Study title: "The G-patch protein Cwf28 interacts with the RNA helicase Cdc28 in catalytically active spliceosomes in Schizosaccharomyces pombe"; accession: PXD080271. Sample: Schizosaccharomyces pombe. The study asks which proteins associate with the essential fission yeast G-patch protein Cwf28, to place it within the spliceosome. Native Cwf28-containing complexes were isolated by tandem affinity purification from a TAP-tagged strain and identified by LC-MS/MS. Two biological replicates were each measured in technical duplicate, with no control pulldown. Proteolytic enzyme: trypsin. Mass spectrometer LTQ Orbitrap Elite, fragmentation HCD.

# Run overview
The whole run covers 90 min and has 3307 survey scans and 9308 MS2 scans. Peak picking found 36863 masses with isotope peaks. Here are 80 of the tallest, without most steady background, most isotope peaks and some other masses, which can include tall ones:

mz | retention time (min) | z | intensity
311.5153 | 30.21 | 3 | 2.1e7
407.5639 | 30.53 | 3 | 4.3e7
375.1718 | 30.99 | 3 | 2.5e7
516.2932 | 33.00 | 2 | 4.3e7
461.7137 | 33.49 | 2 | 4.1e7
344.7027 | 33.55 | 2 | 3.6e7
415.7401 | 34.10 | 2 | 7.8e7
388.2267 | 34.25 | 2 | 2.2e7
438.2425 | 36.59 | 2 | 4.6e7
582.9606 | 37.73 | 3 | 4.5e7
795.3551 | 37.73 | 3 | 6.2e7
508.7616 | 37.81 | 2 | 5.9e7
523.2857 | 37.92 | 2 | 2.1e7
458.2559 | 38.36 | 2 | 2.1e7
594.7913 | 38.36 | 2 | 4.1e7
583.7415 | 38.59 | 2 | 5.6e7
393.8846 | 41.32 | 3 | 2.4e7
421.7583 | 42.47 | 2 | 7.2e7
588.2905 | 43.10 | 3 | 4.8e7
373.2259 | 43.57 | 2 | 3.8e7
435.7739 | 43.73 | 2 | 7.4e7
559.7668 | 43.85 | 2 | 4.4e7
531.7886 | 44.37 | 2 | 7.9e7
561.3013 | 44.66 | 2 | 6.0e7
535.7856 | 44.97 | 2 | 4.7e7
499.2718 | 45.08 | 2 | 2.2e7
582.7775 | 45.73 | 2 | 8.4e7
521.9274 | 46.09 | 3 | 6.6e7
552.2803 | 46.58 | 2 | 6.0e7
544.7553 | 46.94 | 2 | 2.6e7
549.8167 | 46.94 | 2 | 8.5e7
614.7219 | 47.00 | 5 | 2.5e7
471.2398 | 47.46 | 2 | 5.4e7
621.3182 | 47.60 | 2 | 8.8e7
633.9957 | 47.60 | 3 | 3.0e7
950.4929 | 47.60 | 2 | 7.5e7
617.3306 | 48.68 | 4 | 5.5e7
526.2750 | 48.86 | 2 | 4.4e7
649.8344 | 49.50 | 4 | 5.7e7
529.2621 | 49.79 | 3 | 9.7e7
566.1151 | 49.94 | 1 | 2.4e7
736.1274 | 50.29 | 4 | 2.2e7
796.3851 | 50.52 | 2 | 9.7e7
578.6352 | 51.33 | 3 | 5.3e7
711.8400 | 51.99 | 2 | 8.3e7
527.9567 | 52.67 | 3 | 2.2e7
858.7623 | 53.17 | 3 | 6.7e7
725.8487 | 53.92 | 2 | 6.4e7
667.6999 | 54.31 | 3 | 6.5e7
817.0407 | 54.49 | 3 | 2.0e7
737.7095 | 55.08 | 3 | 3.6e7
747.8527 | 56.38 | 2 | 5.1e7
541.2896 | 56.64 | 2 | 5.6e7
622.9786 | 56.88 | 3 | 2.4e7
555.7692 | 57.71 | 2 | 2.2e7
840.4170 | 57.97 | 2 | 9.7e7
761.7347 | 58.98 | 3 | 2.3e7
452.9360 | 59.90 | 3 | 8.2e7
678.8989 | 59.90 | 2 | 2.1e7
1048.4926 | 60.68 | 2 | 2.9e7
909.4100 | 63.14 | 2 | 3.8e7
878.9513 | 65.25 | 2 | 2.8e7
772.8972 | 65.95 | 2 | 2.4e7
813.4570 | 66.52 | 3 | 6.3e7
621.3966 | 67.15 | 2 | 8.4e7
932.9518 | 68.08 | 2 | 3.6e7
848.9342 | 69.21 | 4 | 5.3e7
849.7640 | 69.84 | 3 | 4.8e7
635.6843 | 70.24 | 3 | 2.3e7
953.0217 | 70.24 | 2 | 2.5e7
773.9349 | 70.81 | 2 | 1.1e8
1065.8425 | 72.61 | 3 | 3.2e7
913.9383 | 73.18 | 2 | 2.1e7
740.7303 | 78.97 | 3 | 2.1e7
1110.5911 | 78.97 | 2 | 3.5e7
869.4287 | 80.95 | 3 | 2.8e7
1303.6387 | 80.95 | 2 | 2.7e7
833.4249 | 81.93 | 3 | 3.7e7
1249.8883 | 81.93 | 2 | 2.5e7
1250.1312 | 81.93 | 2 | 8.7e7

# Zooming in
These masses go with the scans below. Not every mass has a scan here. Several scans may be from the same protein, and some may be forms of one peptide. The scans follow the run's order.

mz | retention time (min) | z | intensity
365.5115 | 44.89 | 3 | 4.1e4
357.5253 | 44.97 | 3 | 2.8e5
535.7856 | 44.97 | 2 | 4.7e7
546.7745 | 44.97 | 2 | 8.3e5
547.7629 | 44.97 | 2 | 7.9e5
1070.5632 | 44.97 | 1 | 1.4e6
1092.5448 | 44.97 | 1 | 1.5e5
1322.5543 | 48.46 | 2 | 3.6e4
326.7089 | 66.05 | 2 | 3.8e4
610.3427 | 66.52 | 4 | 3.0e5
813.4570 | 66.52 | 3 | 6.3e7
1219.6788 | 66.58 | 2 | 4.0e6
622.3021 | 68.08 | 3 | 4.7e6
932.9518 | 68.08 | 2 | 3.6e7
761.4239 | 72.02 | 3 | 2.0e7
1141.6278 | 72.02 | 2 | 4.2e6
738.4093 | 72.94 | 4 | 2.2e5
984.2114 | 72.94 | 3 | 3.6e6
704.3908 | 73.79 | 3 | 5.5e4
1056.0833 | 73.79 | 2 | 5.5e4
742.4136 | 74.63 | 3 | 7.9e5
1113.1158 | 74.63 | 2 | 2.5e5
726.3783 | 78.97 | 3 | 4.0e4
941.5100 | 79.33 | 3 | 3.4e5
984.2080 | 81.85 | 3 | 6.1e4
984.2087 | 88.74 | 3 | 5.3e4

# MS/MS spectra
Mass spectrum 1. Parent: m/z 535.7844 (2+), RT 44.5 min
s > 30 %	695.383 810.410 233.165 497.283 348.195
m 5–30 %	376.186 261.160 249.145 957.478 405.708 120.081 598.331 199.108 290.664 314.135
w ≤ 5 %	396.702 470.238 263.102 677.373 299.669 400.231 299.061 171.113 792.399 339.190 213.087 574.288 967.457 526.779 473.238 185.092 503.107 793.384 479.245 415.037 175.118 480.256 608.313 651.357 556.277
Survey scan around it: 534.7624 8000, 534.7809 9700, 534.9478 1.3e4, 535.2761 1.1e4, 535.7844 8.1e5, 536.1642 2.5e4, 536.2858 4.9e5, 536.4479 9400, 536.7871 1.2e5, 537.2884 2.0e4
ID: IFDPTPPGAR, 99%
Source protein: Pre-mRNA-splicing factor ATP-dependent RNA helicase-like protein cdc28 (cdc28, Q10752)
Ion assignments: 175.118 y1, 400.231 y4, 497.283 y5, 249.145 y5 2+, 598.331 y6, 299.669 y6 2+, 695.383 y7, 348.195 y7 2+, 810.410 y8, 405.708 y8 2+, 957.478 y9, 479.245 y9 2+, 261.160 b2, 376.186 b3, 473.238 b4, 574.288 b5, 480.256 y5-NH3, 290.664 y6-H2O 2+, 677.373 y7-H2O, 339.190 y7-H2O 2+, 792.399 y8-H2O, 793.384 y8-NH3, 396.702 y8-H2O 2+, 470.238 y9-H2O 2+, 556.277 b5-H2O, 233.165 a2, 526.779 p-H2O 2+, 171.113 int(PT-CO), 185.092 int(DP-CO), 199.108 int(PT), 213.087 int(DP), 263.102 int(FD), 314.135 int(DPT), 120.081 F immonium

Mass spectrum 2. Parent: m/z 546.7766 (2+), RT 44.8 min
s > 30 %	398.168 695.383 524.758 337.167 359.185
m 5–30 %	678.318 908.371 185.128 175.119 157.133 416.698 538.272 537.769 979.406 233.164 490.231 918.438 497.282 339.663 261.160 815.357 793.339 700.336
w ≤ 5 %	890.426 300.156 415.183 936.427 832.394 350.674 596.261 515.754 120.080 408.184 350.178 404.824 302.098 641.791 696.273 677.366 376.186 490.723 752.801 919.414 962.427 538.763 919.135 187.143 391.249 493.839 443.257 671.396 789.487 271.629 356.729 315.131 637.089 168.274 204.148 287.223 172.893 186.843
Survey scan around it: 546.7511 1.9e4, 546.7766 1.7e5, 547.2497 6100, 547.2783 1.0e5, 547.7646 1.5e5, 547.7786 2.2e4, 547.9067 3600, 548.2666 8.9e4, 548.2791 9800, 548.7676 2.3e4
Against scan 1, the neutral mass is about 21.98 Da heavier. The peaks in common include scan 1's b2, y1, y5 and y7. Moved by the same mass, divided by the ion's charge: scan 1's b3 to 398.168, y8 to 832.394, y8 2+ to 416.698, y9 2+ to 490.231.
ID: IFDPTPPGAR and a sodium ion in place of a proton (+21.982 Da), position not fixed by the fragments, 90%
Source protein: Pre-mRNA-splicing factor ATP-dependent RNA helicase-like protein cdc28 (cdc28, Q10752)
Ion assignments: 175.119 y1, 497.282 y5, 695.383 y7, 832.394 y8, 416.698 y8 2+, 490.231 y9 2+, 261.160 b2, 398.168 b3, 918.438 b9, 677.366 y7-H2O, 815.357 y8-NH3, 408.184 y8-NH3 2+, 962.427 y9-NH3, 233.164 a2, 537.769 p-H2O 2+, 120.080 F immonium, 538.272 p-H2O 2+ isotope

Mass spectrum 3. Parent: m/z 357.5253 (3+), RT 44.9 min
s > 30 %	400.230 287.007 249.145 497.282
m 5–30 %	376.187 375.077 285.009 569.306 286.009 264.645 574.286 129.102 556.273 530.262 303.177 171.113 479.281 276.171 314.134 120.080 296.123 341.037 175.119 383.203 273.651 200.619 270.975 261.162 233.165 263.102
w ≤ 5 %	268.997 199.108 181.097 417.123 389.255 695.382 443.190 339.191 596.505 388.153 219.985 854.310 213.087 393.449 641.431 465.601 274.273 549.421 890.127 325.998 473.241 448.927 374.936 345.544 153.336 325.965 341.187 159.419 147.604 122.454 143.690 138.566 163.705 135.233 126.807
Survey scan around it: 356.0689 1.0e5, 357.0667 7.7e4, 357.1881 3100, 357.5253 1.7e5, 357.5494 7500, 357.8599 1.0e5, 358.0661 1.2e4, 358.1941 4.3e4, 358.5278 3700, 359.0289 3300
The same neutral mass as scan 1, at another charge and at about the same time. The peaks in common include scan 1's b3, b4, b5, y1, y4, y5, y5 2+ and y7.
ID: IFDPTPPGAR, 99%
Source protein: Pre-mRNA-splicing factor ATP-dependent RNA helicase-like protein cdc28 (cdc28, Q10752)
Ion assignments: 175.119 y1, 303.177 y3, 400.230 y4, 200.619 y4 2+, 497.282 y5, 249.145 y5 2+, 695.382 y7, 261.162 b2, 376.187 b3, 473.241 b4, 574.286 b5, 383.203 y4-NH3, 339.191 y7-H2O 2+, 556.273 b5-H2O, 233.165 a2, 171.113 int(PT-CO), 181.097 int(PT-H2O), 199.108 int(PT), 213.087 int(DP), 263.102 int(FD), 296.123 int(DPT-H2O), 314.134 int(DPT), 120.080 F immonium

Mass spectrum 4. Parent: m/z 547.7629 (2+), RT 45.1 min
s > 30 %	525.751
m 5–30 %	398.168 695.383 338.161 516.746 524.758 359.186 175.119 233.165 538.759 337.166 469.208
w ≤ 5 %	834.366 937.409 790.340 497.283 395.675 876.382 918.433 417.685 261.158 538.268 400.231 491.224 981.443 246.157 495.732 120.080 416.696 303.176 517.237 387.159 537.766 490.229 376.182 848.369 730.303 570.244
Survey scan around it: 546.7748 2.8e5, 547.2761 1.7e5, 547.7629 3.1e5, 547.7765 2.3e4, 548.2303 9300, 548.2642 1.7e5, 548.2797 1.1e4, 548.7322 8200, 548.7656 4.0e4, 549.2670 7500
Against scan 1, the neutral mass is about 23.96 Da heavier. Shared peaks include that scan's b2, y1, y4, y5 and y7. Moved by the same mass, divided by the ion's charge: scan 1's y8 to 834.366, y8 2+ to 417.685, y9 to 981.443, y9 2+ to 491.224.
ID: IFDPTPPGAR + an aluminium ion in place of three protons (+23.958 Da) (site open), 90%
Source protein: Pre-mRNA-splicing factor ATP-dependent RNA helicase-like protein cdc28 (cdc28, Q10752)
Ion assignments: 175.119 y1, 246.157 y2, 303.176 y3, 400.231 y4, 497.283 y5, 695.383 y7, 834.366 y8, 417.685 y8 2+, 981.443 y9, 491.224 y9 2+, 261.158 b2, 233.165 a2, 538.759 p-H2O 2+, 120.080 F immonium

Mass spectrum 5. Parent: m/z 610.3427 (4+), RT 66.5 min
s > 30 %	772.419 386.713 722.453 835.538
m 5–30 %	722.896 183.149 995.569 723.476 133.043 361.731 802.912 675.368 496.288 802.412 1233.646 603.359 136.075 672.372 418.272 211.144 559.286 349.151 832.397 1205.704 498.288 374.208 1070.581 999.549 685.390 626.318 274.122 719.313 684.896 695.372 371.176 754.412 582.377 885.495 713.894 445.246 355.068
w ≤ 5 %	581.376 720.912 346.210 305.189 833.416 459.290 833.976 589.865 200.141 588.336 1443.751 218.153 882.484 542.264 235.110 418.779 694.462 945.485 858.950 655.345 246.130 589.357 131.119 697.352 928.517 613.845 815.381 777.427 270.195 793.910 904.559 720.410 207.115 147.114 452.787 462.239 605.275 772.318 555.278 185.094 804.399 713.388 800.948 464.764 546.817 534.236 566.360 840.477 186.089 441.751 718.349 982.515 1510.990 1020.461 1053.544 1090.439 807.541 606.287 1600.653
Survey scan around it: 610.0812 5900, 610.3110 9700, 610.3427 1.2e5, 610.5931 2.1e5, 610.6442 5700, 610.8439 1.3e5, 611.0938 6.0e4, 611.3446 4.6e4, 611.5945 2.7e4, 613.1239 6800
ID: RIPEIILC[+57.0215]PIYANLPSELQAK, 99%
Source protein: Pre-mRNA-splicing factor ATP-dependent RNA helicase-like protein cdc28 (cdc28, Q10752)
Ion assignments: 147.114 y1, 218.153 y2, 346.210 y3, 459.290 y4, 588.336 y5, 675.368 y6, 772.419 y7, 386.713 y7 2+, 885.495 y8, 999.549 y9, 1070.581 y10, 1233.646 y11, 802.412 y14 2+, 858.950 y15 2+, 270.195 b2, 496.288 b4, 305.189 b5 2+, 722.453 b6, 361.731 b6 2+, 835.538 b7, 418.272 b7 2+, 995.569 b8, 498.288 b8 2+, 546.817 b9 2+, 1205.704 b10, 603.359 b10 2+, 684.896 b11 2+, 720.410 b12 2+, 777.427 b13 2+, 833.976 b14 2+, 882.484 b15 2+, 754.412 y7-H2O, 982.515 y9-NH3, 1053.544 y10-NH3, 713.388 y13-H2O 2+, 694.462 a6, 807.541 a7, 183.149 int(IP-CO), 211.144 int(IP), 274.122 int(LC[+57.0215]), 349.151 int(YAN), 371.176 int(LC[+57.0215]P), 374.208 int(PIY), 445.246 int(PIYA), 534.236 int(C[+57.0215]PIY), 555.278 int(PSELQ), 559.286 int(PIYAN), 626.318 int(PSELQA), 672.372 int(PIYANL), 133.043 C(cam) immonium, 136.075 Y immonium, 720.912 b12 2+ isotope, 802.912 y14 2+ isotope

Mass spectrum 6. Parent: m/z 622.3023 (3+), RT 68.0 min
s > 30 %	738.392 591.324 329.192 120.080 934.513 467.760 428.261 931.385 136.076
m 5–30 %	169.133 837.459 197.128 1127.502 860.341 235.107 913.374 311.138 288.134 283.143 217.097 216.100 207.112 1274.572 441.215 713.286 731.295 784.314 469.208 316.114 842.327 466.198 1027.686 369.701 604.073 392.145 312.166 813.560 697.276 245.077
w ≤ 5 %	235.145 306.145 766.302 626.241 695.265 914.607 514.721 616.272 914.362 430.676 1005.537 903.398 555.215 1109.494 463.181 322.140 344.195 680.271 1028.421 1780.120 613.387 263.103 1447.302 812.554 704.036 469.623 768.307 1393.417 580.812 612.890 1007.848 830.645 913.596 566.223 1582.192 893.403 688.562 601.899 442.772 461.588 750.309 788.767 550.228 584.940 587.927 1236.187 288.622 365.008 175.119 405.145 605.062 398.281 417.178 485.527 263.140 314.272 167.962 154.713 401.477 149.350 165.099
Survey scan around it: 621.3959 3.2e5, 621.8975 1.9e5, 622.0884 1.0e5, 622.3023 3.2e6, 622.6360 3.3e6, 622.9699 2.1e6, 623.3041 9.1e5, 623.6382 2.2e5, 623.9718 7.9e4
ID: FSAYFDEAPVFYVPGR, 99%
Source protein: Pre-mRNA-splicing factor ATP-dependent RNA helicase-like protein cdc28 (cdc28, Q10752)
Ion assignments: 175.119 y1, 329.192 y3, 165.099 y3 2+, 428.261 y4, 591.324 y5, 738.392 y6, 369.701 y6 2+, 837.459 y7, 934.513 y8, 467.760 y8 2+, 235.107 b2, 306.145 b3, 469.208 b4, 616.272 b5, 731.295 b6, 860.341 b7, 931.385 b8, 1127.502 b10, 1274.572 b11, 312.166 y3-NH3, 217.097 b2-H2O, 288.134 b3-H2O, 713.286 b6-H2O, 842.327 b7-H2O, 913.374 b8-H2O, 1109.494 b10-H2O, 207.112 a2, 441.215 a4, 169.133 int(PV-CO), 197.128 int(PV), 235.145 int(YV-CO), 245.077 int(DE), 263.103 int(FD), 263.140 int(YV), 283.143 int(YF-CO), 311.138 int(YF), 316.114 int(DEA), 322.140 int(SAY), 344.195 int(PVF), 392.145 int(FDE), 463.181 int(FDEA), 120.080 F immonium, 136.076 Y immonium

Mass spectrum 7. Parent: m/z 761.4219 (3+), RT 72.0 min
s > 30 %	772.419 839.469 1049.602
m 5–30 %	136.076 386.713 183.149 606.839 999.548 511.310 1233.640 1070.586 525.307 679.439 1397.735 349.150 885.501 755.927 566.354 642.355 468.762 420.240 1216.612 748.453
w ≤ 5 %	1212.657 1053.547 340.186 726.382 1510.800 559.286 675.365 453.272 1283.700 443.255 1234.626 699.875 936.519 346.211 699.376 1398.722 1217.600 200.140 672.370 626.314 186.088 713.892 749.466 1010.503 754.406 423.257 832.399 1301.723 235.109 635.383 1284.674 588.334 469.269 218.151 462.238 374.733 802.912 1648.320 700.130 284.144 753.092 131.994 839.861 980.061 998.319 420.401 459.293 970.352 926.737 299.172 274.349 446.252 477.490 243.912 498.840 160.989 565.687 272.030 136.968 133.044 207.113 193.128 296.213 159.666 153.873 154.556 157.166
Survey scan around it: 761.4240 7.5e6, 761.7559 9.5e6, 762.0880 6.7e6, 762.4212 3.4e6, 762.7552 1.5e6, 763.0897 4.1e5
Against scan 5, the neutral mass is about 156.10 Da lighter. Shared peaks include that scan's y5, y6, y7, y7 2+, y8, y9, y10 and y11. Moved by the same mass: scan 5's b4 to 340.186 (b3 here), b6 to 566.354 (b5 here), b7 to 679.439 (b6 here), b8 to 839.469 (b7 here), b10 to 1049.602 (b9 here).
ID: IPEIILC[+57.0215]PIYANLPSELQAK, 90%; alternatively PIEIILC[+57.0215]PIYANLPSELQAK, 5%
The peaks leave doubt about the order of one residue pair.
Source protein: Pre-mRNA-splicing factor ATP-dependent RNA helicase-like protein cdc28 (cdc28, Q10752)
Ion assignments for the leading candidate: 218.151 y2, 346.211 y3, 459.293 y4, 588.334 y5, 675.365 y6, 772.419 y7, 386.713 y7 2+, 885.501 y8, 443.255 y8 2+, 999.548 y9, 1070.586 y10, 1233.640 y11, 340.186 b3, 453.272 b4, 566.354 b5, 679.439 b6, 839.469 b7, 936.519 b8, 1049.602 b9, 1212.657 b10, 1283.700 b11, 1397.735 b12, 200.140 y2-H2O, 754.406 y7-H2O, 1053.547 y10-NH3, 1216.612 y11-NH3, 713.892 y13-NH3 2+, 183.149 a2, 186.088 int(AN), 207.113 int(YA-CO), 235.109 int(YA), 299.172 int(ANL), 349.150 int(YAN), 462.238 int(IYAN), 559.286 int(PIYAN), 626.314 int(PSELQA), 672.370 int(PIYANL), 726.382 int(PEIILC[+57.0215]), 133.044 C(cam) immonium, 136.076 Y immonium

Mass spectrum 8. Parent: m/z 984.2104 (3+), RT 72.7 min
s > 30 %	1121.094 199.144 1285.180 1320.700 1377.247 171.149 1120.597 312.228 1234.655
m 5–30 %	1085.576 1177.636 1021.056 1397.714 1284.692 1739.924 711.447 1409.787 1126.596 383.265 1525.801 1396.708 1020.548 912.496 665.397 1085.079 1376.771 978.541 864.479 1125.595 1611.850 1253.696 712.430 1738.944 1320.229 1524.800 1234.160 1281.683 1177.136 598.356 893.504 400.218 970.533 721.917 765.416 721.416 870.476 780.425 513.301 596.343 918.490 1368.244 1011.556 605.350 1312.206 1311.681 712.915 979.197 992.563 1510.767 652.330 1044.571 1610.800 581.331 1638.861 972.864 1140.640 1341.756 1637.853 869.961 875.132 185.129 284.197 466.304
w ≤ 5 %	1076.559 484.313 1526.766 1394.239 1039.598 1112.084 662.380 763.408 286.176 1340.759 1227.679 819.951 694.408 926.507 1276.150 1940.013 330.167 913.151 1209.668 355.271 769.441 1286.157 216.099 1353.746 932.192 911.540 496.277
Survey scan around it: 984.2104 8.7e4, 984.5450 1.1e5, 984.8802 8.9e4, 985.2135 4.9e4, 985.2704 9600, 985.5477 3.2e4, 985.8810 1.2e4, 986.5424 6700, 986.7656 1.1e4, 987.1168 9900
ID: unidentified

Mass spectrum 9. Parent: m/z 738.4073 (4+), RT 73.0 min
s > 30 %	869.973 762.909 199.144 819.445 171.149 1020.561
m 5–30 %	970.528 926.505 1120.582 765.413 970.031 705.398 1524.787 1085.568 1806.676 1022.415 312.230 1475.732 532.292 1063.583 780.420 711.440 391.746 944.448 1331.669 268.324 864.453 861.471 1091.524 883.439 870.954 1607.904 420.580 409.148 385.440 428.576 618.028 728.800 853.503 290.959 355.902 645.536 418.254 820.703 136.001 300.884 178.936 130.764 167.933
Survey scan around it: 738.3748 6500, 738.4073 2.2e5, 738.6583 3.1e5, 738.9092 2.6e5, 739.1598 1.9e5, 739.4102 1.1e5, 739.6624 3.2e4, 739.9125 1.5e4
ID: VVLATNIAETSITIDGVNFVIDSGFVKQ, 80%
Source protein: Pre-mRNA-splicing factor ATP-dependent RNA helicase-like protein cdc28 (cdc28, Q10752), if the peptide is right
Ion assignments: 1524.787 y14, 819.445 y15 2+, 869.973 y16 2+, 926.505 y17 2+, 970.031 y18 2+, 1020.561 y19 2+, 1120.582 y21 2+, 199.144 b2, 312.230 b3, 711.440 b7, 171.149 a2, 970.528 y18 2+ isotope

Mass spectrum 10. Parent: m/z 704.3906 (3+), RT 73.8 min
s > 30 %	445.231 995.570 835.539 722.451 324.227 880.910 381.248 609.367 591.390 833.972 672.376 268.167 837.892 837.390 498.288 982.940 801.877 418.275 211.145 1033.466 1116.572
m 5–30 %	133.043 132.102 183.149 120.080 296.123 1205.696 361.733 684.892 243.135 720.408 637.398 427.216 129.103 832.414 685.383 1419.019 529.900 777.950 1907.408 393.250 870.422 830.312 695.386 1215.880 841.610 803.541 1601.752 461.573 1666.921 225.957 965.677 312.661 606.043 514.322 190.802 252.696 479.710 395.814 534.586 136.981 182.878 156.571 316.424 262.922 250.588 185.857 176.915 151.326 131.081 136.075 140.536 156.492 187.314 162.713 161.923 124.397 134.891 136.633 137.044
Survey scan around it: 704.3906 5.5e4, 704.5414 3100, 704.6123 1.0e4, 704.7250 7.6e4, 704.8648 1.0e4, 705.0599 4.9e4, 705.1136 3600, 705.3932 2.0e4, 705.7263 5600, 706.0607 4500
Against scan 5, this peptide measures about 327.19 Da lighter. Shared peaks include scan 5's b7, b7 2+, b8, b8 2+, b10, b11 2+, b12 2+ and b14 2+. Shifted by that mass: scan 5's y4 to 132.102 (y1 here), y7 to 445.231 (y4 here).
ID: RIPEIILC[+57.0215]PIYANLPSEL, 99%
Source protein: Pre-mRNA-splicing factor ATP-dependent RNA helicase-like protein cdc28 (cdc28, Q10752)
Ion assignments: 132.102 y1, 445.231 y4, 1116.572 y10, 609.367 b5, 722.451 b6, 361.733 b6 2+, 835.539 b7, 418.275 b7 2+, 995.570 b8, 498.288 b8 2+, 1205.696 b10, 684.892 b11 2+, 720.408 b12 2+, 1666.921 b14, 833.972 b14 2+, 243.135 y2-H2O, 427.216 y4-H2O, 672.376 int(PIYANL), 133.043 C(cam) immonium, 136.075 Y immonium

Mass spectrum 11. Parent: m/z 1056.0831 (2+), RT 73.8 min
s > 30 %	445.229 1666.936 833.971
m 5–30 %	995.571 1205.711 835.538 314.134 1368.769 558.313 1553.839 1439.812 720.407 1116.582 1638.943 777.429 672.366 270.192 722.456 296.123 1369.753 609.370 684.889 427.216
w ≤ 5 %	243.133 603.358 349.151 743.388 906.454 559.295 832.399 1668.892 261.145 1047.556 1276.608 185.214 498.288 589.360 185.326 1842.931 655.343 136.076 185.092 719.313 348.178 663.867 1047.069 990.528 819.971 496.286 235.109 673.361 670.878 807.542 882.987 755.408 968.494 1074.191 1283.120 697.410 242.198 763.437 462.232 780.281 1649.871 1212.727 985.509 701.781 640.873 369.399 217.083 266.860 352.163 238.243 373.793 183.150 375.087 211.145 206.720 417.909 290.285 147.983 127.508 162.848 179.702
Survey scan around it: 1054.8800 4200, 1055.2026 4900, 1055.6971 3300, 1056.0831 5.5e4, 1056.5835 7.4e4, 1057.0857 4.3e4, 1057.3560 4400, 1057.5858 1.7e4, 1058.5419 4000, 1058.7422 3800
Same neutral mass as scan 10, in a different charge state and at about the same time. Shared peaks include that scan's b8, b10, b11 2+, b12 2+, b14, b14 2+, y4 and y10.
ID: RIPEIILC[+57.0215]PIYANLPSEL, 99%
Source protein: Pre-mRNA-splicing factor ATP-dependent RNA helicase-like protein cdc28 (cdc28, Q10752)
Ion assignments: 261.145 y2, 348.178 y3, 445.229 y4, 558.313 y5, 743.388 y7, 906.454 y8, 1116.582 y10, 1276.608 y11, 270.192 b2, 496.286 b4, 609.370 b5, 722.456 b6, 835.538 b7, 995.571 b8, 1205.711 b10, 603.358 b10 2+, 1368.769 b11, 684.889 b11 2+, 1439.812 b12, 720.407 b12 2+, 1553.839 b13, 777.429 b13 2+, 1666.936 b14, 833.971 b14 2+, 990.528 b17 2+, 243.133 y2-H2O, 427.216 y4-H2O, 242.198 a2, 807.542 a7, 1638.943 a14, 1047.069 p-H2O 2+, 1047.556 p-NH3 2+, 183.150 int(IP-CO), 185.092 int(PS), 211.145 int(IP), 217.083 int(SE), 235.109 int(YA), 296.123 int(PSE-H2O), 314.134 int(PSE), 349.151 int(YAN), 462.232 int(IYAN), 136.076 Y immonium

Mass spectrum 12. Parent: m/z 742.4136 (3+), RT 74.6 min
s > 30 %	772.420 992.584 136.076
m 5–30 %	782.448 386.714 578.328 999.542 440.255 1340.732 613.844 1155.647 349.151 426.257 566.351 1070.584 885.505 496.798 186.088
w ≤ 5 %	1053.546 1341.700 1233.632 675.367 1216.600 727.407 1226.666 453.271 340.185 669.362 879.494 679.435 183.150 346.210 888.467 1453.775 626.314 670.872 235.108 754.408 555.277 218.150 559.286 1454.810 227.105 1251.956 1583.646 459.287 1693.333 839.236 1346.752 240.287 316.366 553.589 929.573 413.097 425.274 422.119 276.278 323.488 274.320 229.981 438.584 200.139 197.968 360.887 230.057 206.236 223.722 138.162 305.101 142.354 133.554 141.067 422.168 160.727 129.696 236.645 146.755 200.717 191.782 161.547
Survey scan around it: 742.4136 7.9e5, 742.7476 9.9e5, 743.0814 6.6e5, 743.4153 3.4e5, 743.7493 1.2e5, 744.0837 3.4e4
Compared with scan 7, this peptide measures about 57.02 Da lighter. Shared peaks include scan 7's y4, y6, y7, y7 2+, y8, y9, y10 and y11. Shifted by that mass: scan 7's b7 to 782.448, b8 to 879.494, b9 to 992.584, b10 to 1155.647, b11 to 1226.666.
ID: IPEIILCPIYANLPSELQAK, 95%
Source protein: Pre-mRNA-splicing factor ATP-dependent RNA helicase-like protein cdc28 (cdc28, Q10752)
Ion assignments: 218.150 y2, 346.210 y3, 459.287 y4, 675.367 y6, 772.420 y7, 386.714 y7 2+, 885.505 y8, 999.542 y9, 1070.584 y10, 1233.632 y11, 1346.752 y12, 340.185 b3, 453.271 b4, 566.351 b5, 679.435 b6, 782.448 b7, 879.494 b8, 992.584 b9, 1155.647 b10, 1226.666 b11, 1340.732 b12, 200.139 y2-H2O, 754.408 y7-H2O, 1053.546 y10-NH3, 1216.600 y11-NH3, 183.150 a2, 425.274 a4, 186.088 int(AN), 227.105 int(PE), 235.108 int(YA), 349.151 int(YAN), 555.277 int(PSELQ), 559.286 int(PIYAN), 626.314 int(PSELQA), 669.362 int(PEIILC), 136.076 Y immonium

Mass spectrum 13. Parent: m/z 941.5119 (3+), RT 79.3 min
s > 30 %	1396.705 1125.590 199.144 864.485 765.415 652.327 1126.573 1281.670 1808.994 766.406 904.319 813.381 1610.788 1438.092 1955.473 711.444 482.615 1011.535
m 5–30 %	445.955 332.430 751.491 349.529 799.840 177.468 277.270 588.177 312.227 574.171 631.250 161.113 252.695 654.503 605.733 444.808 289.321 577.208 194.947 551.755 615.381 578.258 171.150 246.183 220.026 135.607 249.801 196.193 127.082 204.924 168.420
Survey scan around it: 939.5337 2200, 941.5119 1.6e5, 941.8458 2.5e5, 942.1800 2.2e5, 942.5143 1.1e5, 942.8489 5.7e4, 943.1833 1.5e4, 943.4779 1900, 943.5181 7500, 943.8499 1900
ID: VVLATNIAETSITIDGVNFVIDSGFVK, 90%
Source protein: Pre-mRNA-splicing factor ATP-dependent RNA helicase-like protein cdc28 (cdc28, Q10752)
Ion assignments: 246.183 y2, 652.327 y6, 765.415 y7, 864.485 y8, 1011.535 y9, 1125.590 y10, 1281.670 y12, 1396.705 y13, 199.144 b2, 312.227 b3, 711.444 b7, 171.150 a2

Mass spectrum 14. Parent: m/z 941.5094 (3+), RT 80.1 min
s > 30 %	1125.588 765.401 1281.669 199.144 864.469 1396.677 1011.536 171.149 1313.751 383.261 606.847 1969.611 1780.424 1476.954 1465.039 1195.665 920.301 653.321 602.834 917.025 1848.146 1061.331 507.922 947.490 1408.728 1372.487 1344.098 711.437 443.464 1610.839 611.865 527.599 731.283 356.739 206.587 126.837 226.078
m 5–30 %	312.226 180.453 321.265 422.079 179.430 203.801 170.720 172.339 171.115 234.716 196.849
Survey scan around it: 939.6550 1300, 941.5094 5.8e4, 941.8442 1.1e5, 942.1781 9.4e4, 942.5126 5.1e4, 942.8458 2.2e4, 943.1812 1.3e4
Same precursor as scan 13. Shared peaks include that scan's b3, b7, y7, y8, y9, y10, y12 and y13.
ID: VVLATNIAETSITIDGVNFVIDSGFVK, 90%
Source protein: Pre-mRNA-splicing factor ATP-dependent RNA helicase-like protein cdc28 (cdc28, Q10752)
Ion assignments: 765.401 y7, 864.469 y8, 1011.536 y9, 1125.588 y10, 1281.669 y12, 1396.677 y13, 1610.839 y15, 199.144 b2, 312.226 b3, 383.261 b4, 711.437 b7, 1313.751 b13, 947.490 y18-H2O 2+, 1195.665 b12-NH3, 171.149 a2

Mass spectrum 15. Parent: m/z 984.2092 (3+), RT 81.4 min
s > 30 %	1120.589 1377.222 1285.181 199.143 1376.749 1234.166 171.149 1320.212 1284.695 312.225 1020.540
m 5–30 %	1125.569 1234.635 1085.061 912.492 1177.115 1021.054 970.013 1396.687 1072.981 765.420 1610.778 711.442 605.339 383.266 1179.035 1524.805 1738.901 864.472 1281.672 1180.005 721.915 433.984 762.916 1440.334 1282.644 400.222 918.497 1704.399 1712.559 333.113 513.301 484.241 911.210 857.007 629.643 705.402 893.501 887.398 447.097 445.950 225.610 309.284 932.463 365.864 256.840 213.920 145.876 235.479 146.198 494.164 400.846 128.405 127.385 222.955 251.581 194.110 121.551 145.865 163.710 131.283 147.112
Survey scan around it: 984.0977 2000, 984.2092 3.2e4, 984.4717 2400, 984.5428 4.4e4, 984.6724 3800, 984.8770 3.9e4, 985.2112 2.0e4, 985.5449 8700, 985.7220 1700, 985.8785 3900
Against scan 13, the neutral mass is about 128.09 Da heavier. Shared peaks include scan 13's b2, b3 and b7.
ID: VVLATNIAETSITIDGVNFVIDSGFVKQ, 60%
Source protein: Pre-mRNA-splicing factor ATP-dependent RNA helicase-like protein cdc28 (cdc28, Q10752), if the peptide is right
Ion assignments: 1738.901 y16, 970.013 y18 2+, 1020.540 y19 2+, 1085.061 y20 2+, 1120.589 y21 2+, 1177.115 y22 2+, 1376.749 y26 2+, 199.143 b2, 312.225 b3, 383.266 b4, 711.442 b7, 893.501 b9-H2O, 1524.805 b15-NH3, 171.149 a2, 400.222 int(LATN)

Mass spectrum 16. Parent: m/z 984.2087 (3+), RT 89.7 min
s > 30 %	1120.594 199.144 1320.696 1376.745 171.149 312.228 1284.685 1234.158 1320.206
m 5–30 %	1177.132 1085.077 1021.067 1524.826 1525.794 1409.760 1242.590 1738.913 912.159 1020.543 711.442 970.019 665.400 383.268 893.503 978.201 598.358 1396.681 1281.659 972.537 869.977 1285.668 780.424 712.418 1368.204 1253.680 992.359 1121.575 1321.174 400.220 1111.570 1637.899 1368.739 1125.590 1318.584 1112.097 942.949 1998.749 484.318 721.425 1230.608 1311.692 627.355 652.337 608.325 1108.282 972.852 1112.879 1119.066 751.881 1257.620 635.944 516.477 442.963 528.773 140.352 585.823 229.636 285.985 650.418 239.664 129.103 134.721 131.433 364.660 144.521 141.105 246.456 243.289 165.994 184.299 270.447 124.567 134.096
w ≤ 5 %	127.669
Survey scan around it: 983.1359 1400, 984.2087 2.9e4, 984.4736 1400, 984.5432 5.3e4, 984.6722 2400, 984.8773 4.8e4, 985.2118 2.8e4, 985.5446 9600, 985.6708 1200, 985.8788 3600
Compared with scan 13, the neutral mass is about 128.09 Da heavier. Shared peaks include scan 13's b2, b3 and b7. Moved by the same mass: scan 13's y10 to 1253.680 (y11 here), y12 to 1409.760 (y13 here).
ID: VVLATNIAETSITIDGVNFVIDSGFVKQ, 90%
Source protein: Pre-mRNA-splicing factor ATP-dependent RNA helicase-like protein cdc28 (cdc28, Q10752)
Ion assignments: 1253.680 y11, 1409.760 y13, 1637.899 y15, 1738.913 y16, 869.977 y16 2+, 970.019 y18 2+, 1020.543 y19 2+, 1085.077 y20 2+, 1120.594 y21 2+, 1177.132 y22 2+, 1234.158 y23 2+, 1284.685 y24 2+, 1320.206 y25 2+, 1376.745 y26 2+, 199.144 b2, 312.228 b3, 383.268 b4, 484.318 b5, 598.358 b6, 711.442 b7, 1111.570 y21-H2O 2+, 1311.692 y25-NH3 2+, 1368.204 y26-NH3 2+, 893.503 b9-H2O, 1524.826 b15-NH3, 171.149 a2, 978.201 p-H2O 3+, 400.220 int(LATN), 1320.696 y25 2+ isotope

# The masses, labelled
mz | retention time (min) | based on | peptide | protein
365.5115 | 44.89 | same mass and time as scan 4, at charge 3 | IFDPTPPGAR with an aluminium ion in place of three protons (+23.958 Da); the site is not settled | cdc28
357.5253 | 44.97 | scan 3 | IFDPTPPGAR | cdc28
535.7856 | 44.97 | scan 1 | IFDPTPPGAR | cdc28
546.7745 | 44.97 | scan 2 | IFDPTPPGAR, carrying a sodium ion in place of a proton (+21.982 Da) at an undetermined site | cdc28
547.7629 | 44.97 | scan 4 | IFDPTPPGAR and an aluminium ion in place of three protons (+23.958 Da), position not fixed by the fragments | cdc28
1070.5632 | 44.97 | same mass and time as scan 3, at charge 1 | IFDPTPPGAR | cdc28
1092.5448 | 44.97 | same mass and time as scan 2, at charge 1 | IFDPTPPGAR, carrying a sodium ion in place of a proton (+21.982 Da) at an undetermined site | cdc28
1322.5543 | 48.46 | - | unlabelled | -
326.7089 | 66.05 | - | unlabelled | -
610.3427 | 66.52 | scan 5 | RIPEIILC[+57.0215]PIYANLPSELQAK | cdc28
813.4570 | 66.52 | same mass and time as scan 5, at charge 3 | RIPEIILC[+57.0215]PIYANLPSELQAK | cdc28
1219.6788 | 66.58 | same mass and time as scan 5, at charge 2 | RIPEIILC[+57.0215]PIYANLPSELQAK | cdc28
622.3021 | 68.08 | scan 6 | FSAYFDEAPVFYVPGR | cdc28
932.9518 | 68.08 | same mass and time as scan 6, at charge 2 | FSAYFDEAPVFYVPGR | cdc28
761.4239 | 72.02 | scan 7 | IPEIILC[+57.0215]PIYANLPSELQAK | cdc28
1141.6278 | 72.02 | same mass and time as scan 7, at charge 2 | IPEIILC[+57.0215]PIYANLPSELQAK | cdc28
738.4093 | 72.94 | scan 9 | VVLATNIAETSITIDGVNFVIDSGFVKQ (uncertain) | cdc28, if the peptide is right
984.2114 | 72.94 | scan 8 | unlabelled | -
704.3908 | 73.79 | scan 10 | RIPEIILC[+57.0215]PIYANLPSEL | cdc28
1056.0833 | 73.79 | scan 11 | RIPEIILC[+57.0215]PIYANLPSEL | cdc28
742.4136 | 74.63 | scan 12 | IPEIILCPIYANLPSELQAK | cdc28
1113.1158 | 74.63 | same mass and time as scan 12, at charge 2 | IPEIILCPIYANLPSELQAK | cdc28
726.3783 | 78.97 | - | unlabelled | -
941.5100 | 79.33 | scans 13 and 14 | VVLATNIAETSITIDGVNFVIDSGFVK | cdc28
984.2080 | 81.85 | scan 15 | VVLATNIAETSITIDGVNFVIDSGFVKQ (uncertain) | cdc28, if the peptide is right
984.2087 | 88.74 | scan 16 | VVLATNIAETSITIDGVNFVIDSGFVKQ | cdc28

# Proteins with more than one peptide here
- Scans 1, 2, 3, 4, 5, 6, 7, 10, 11, 12, 13, 14 and 16: 7 peptides of Pre-mRNA-splicing factor ATP-dependent RNA helicase-like protein cdc28 (cdc28, Q10752). These scans cover residues 579-594, 657-687 and 689-716 of its 1055 residues. Scans 9 and 15 may belong here too.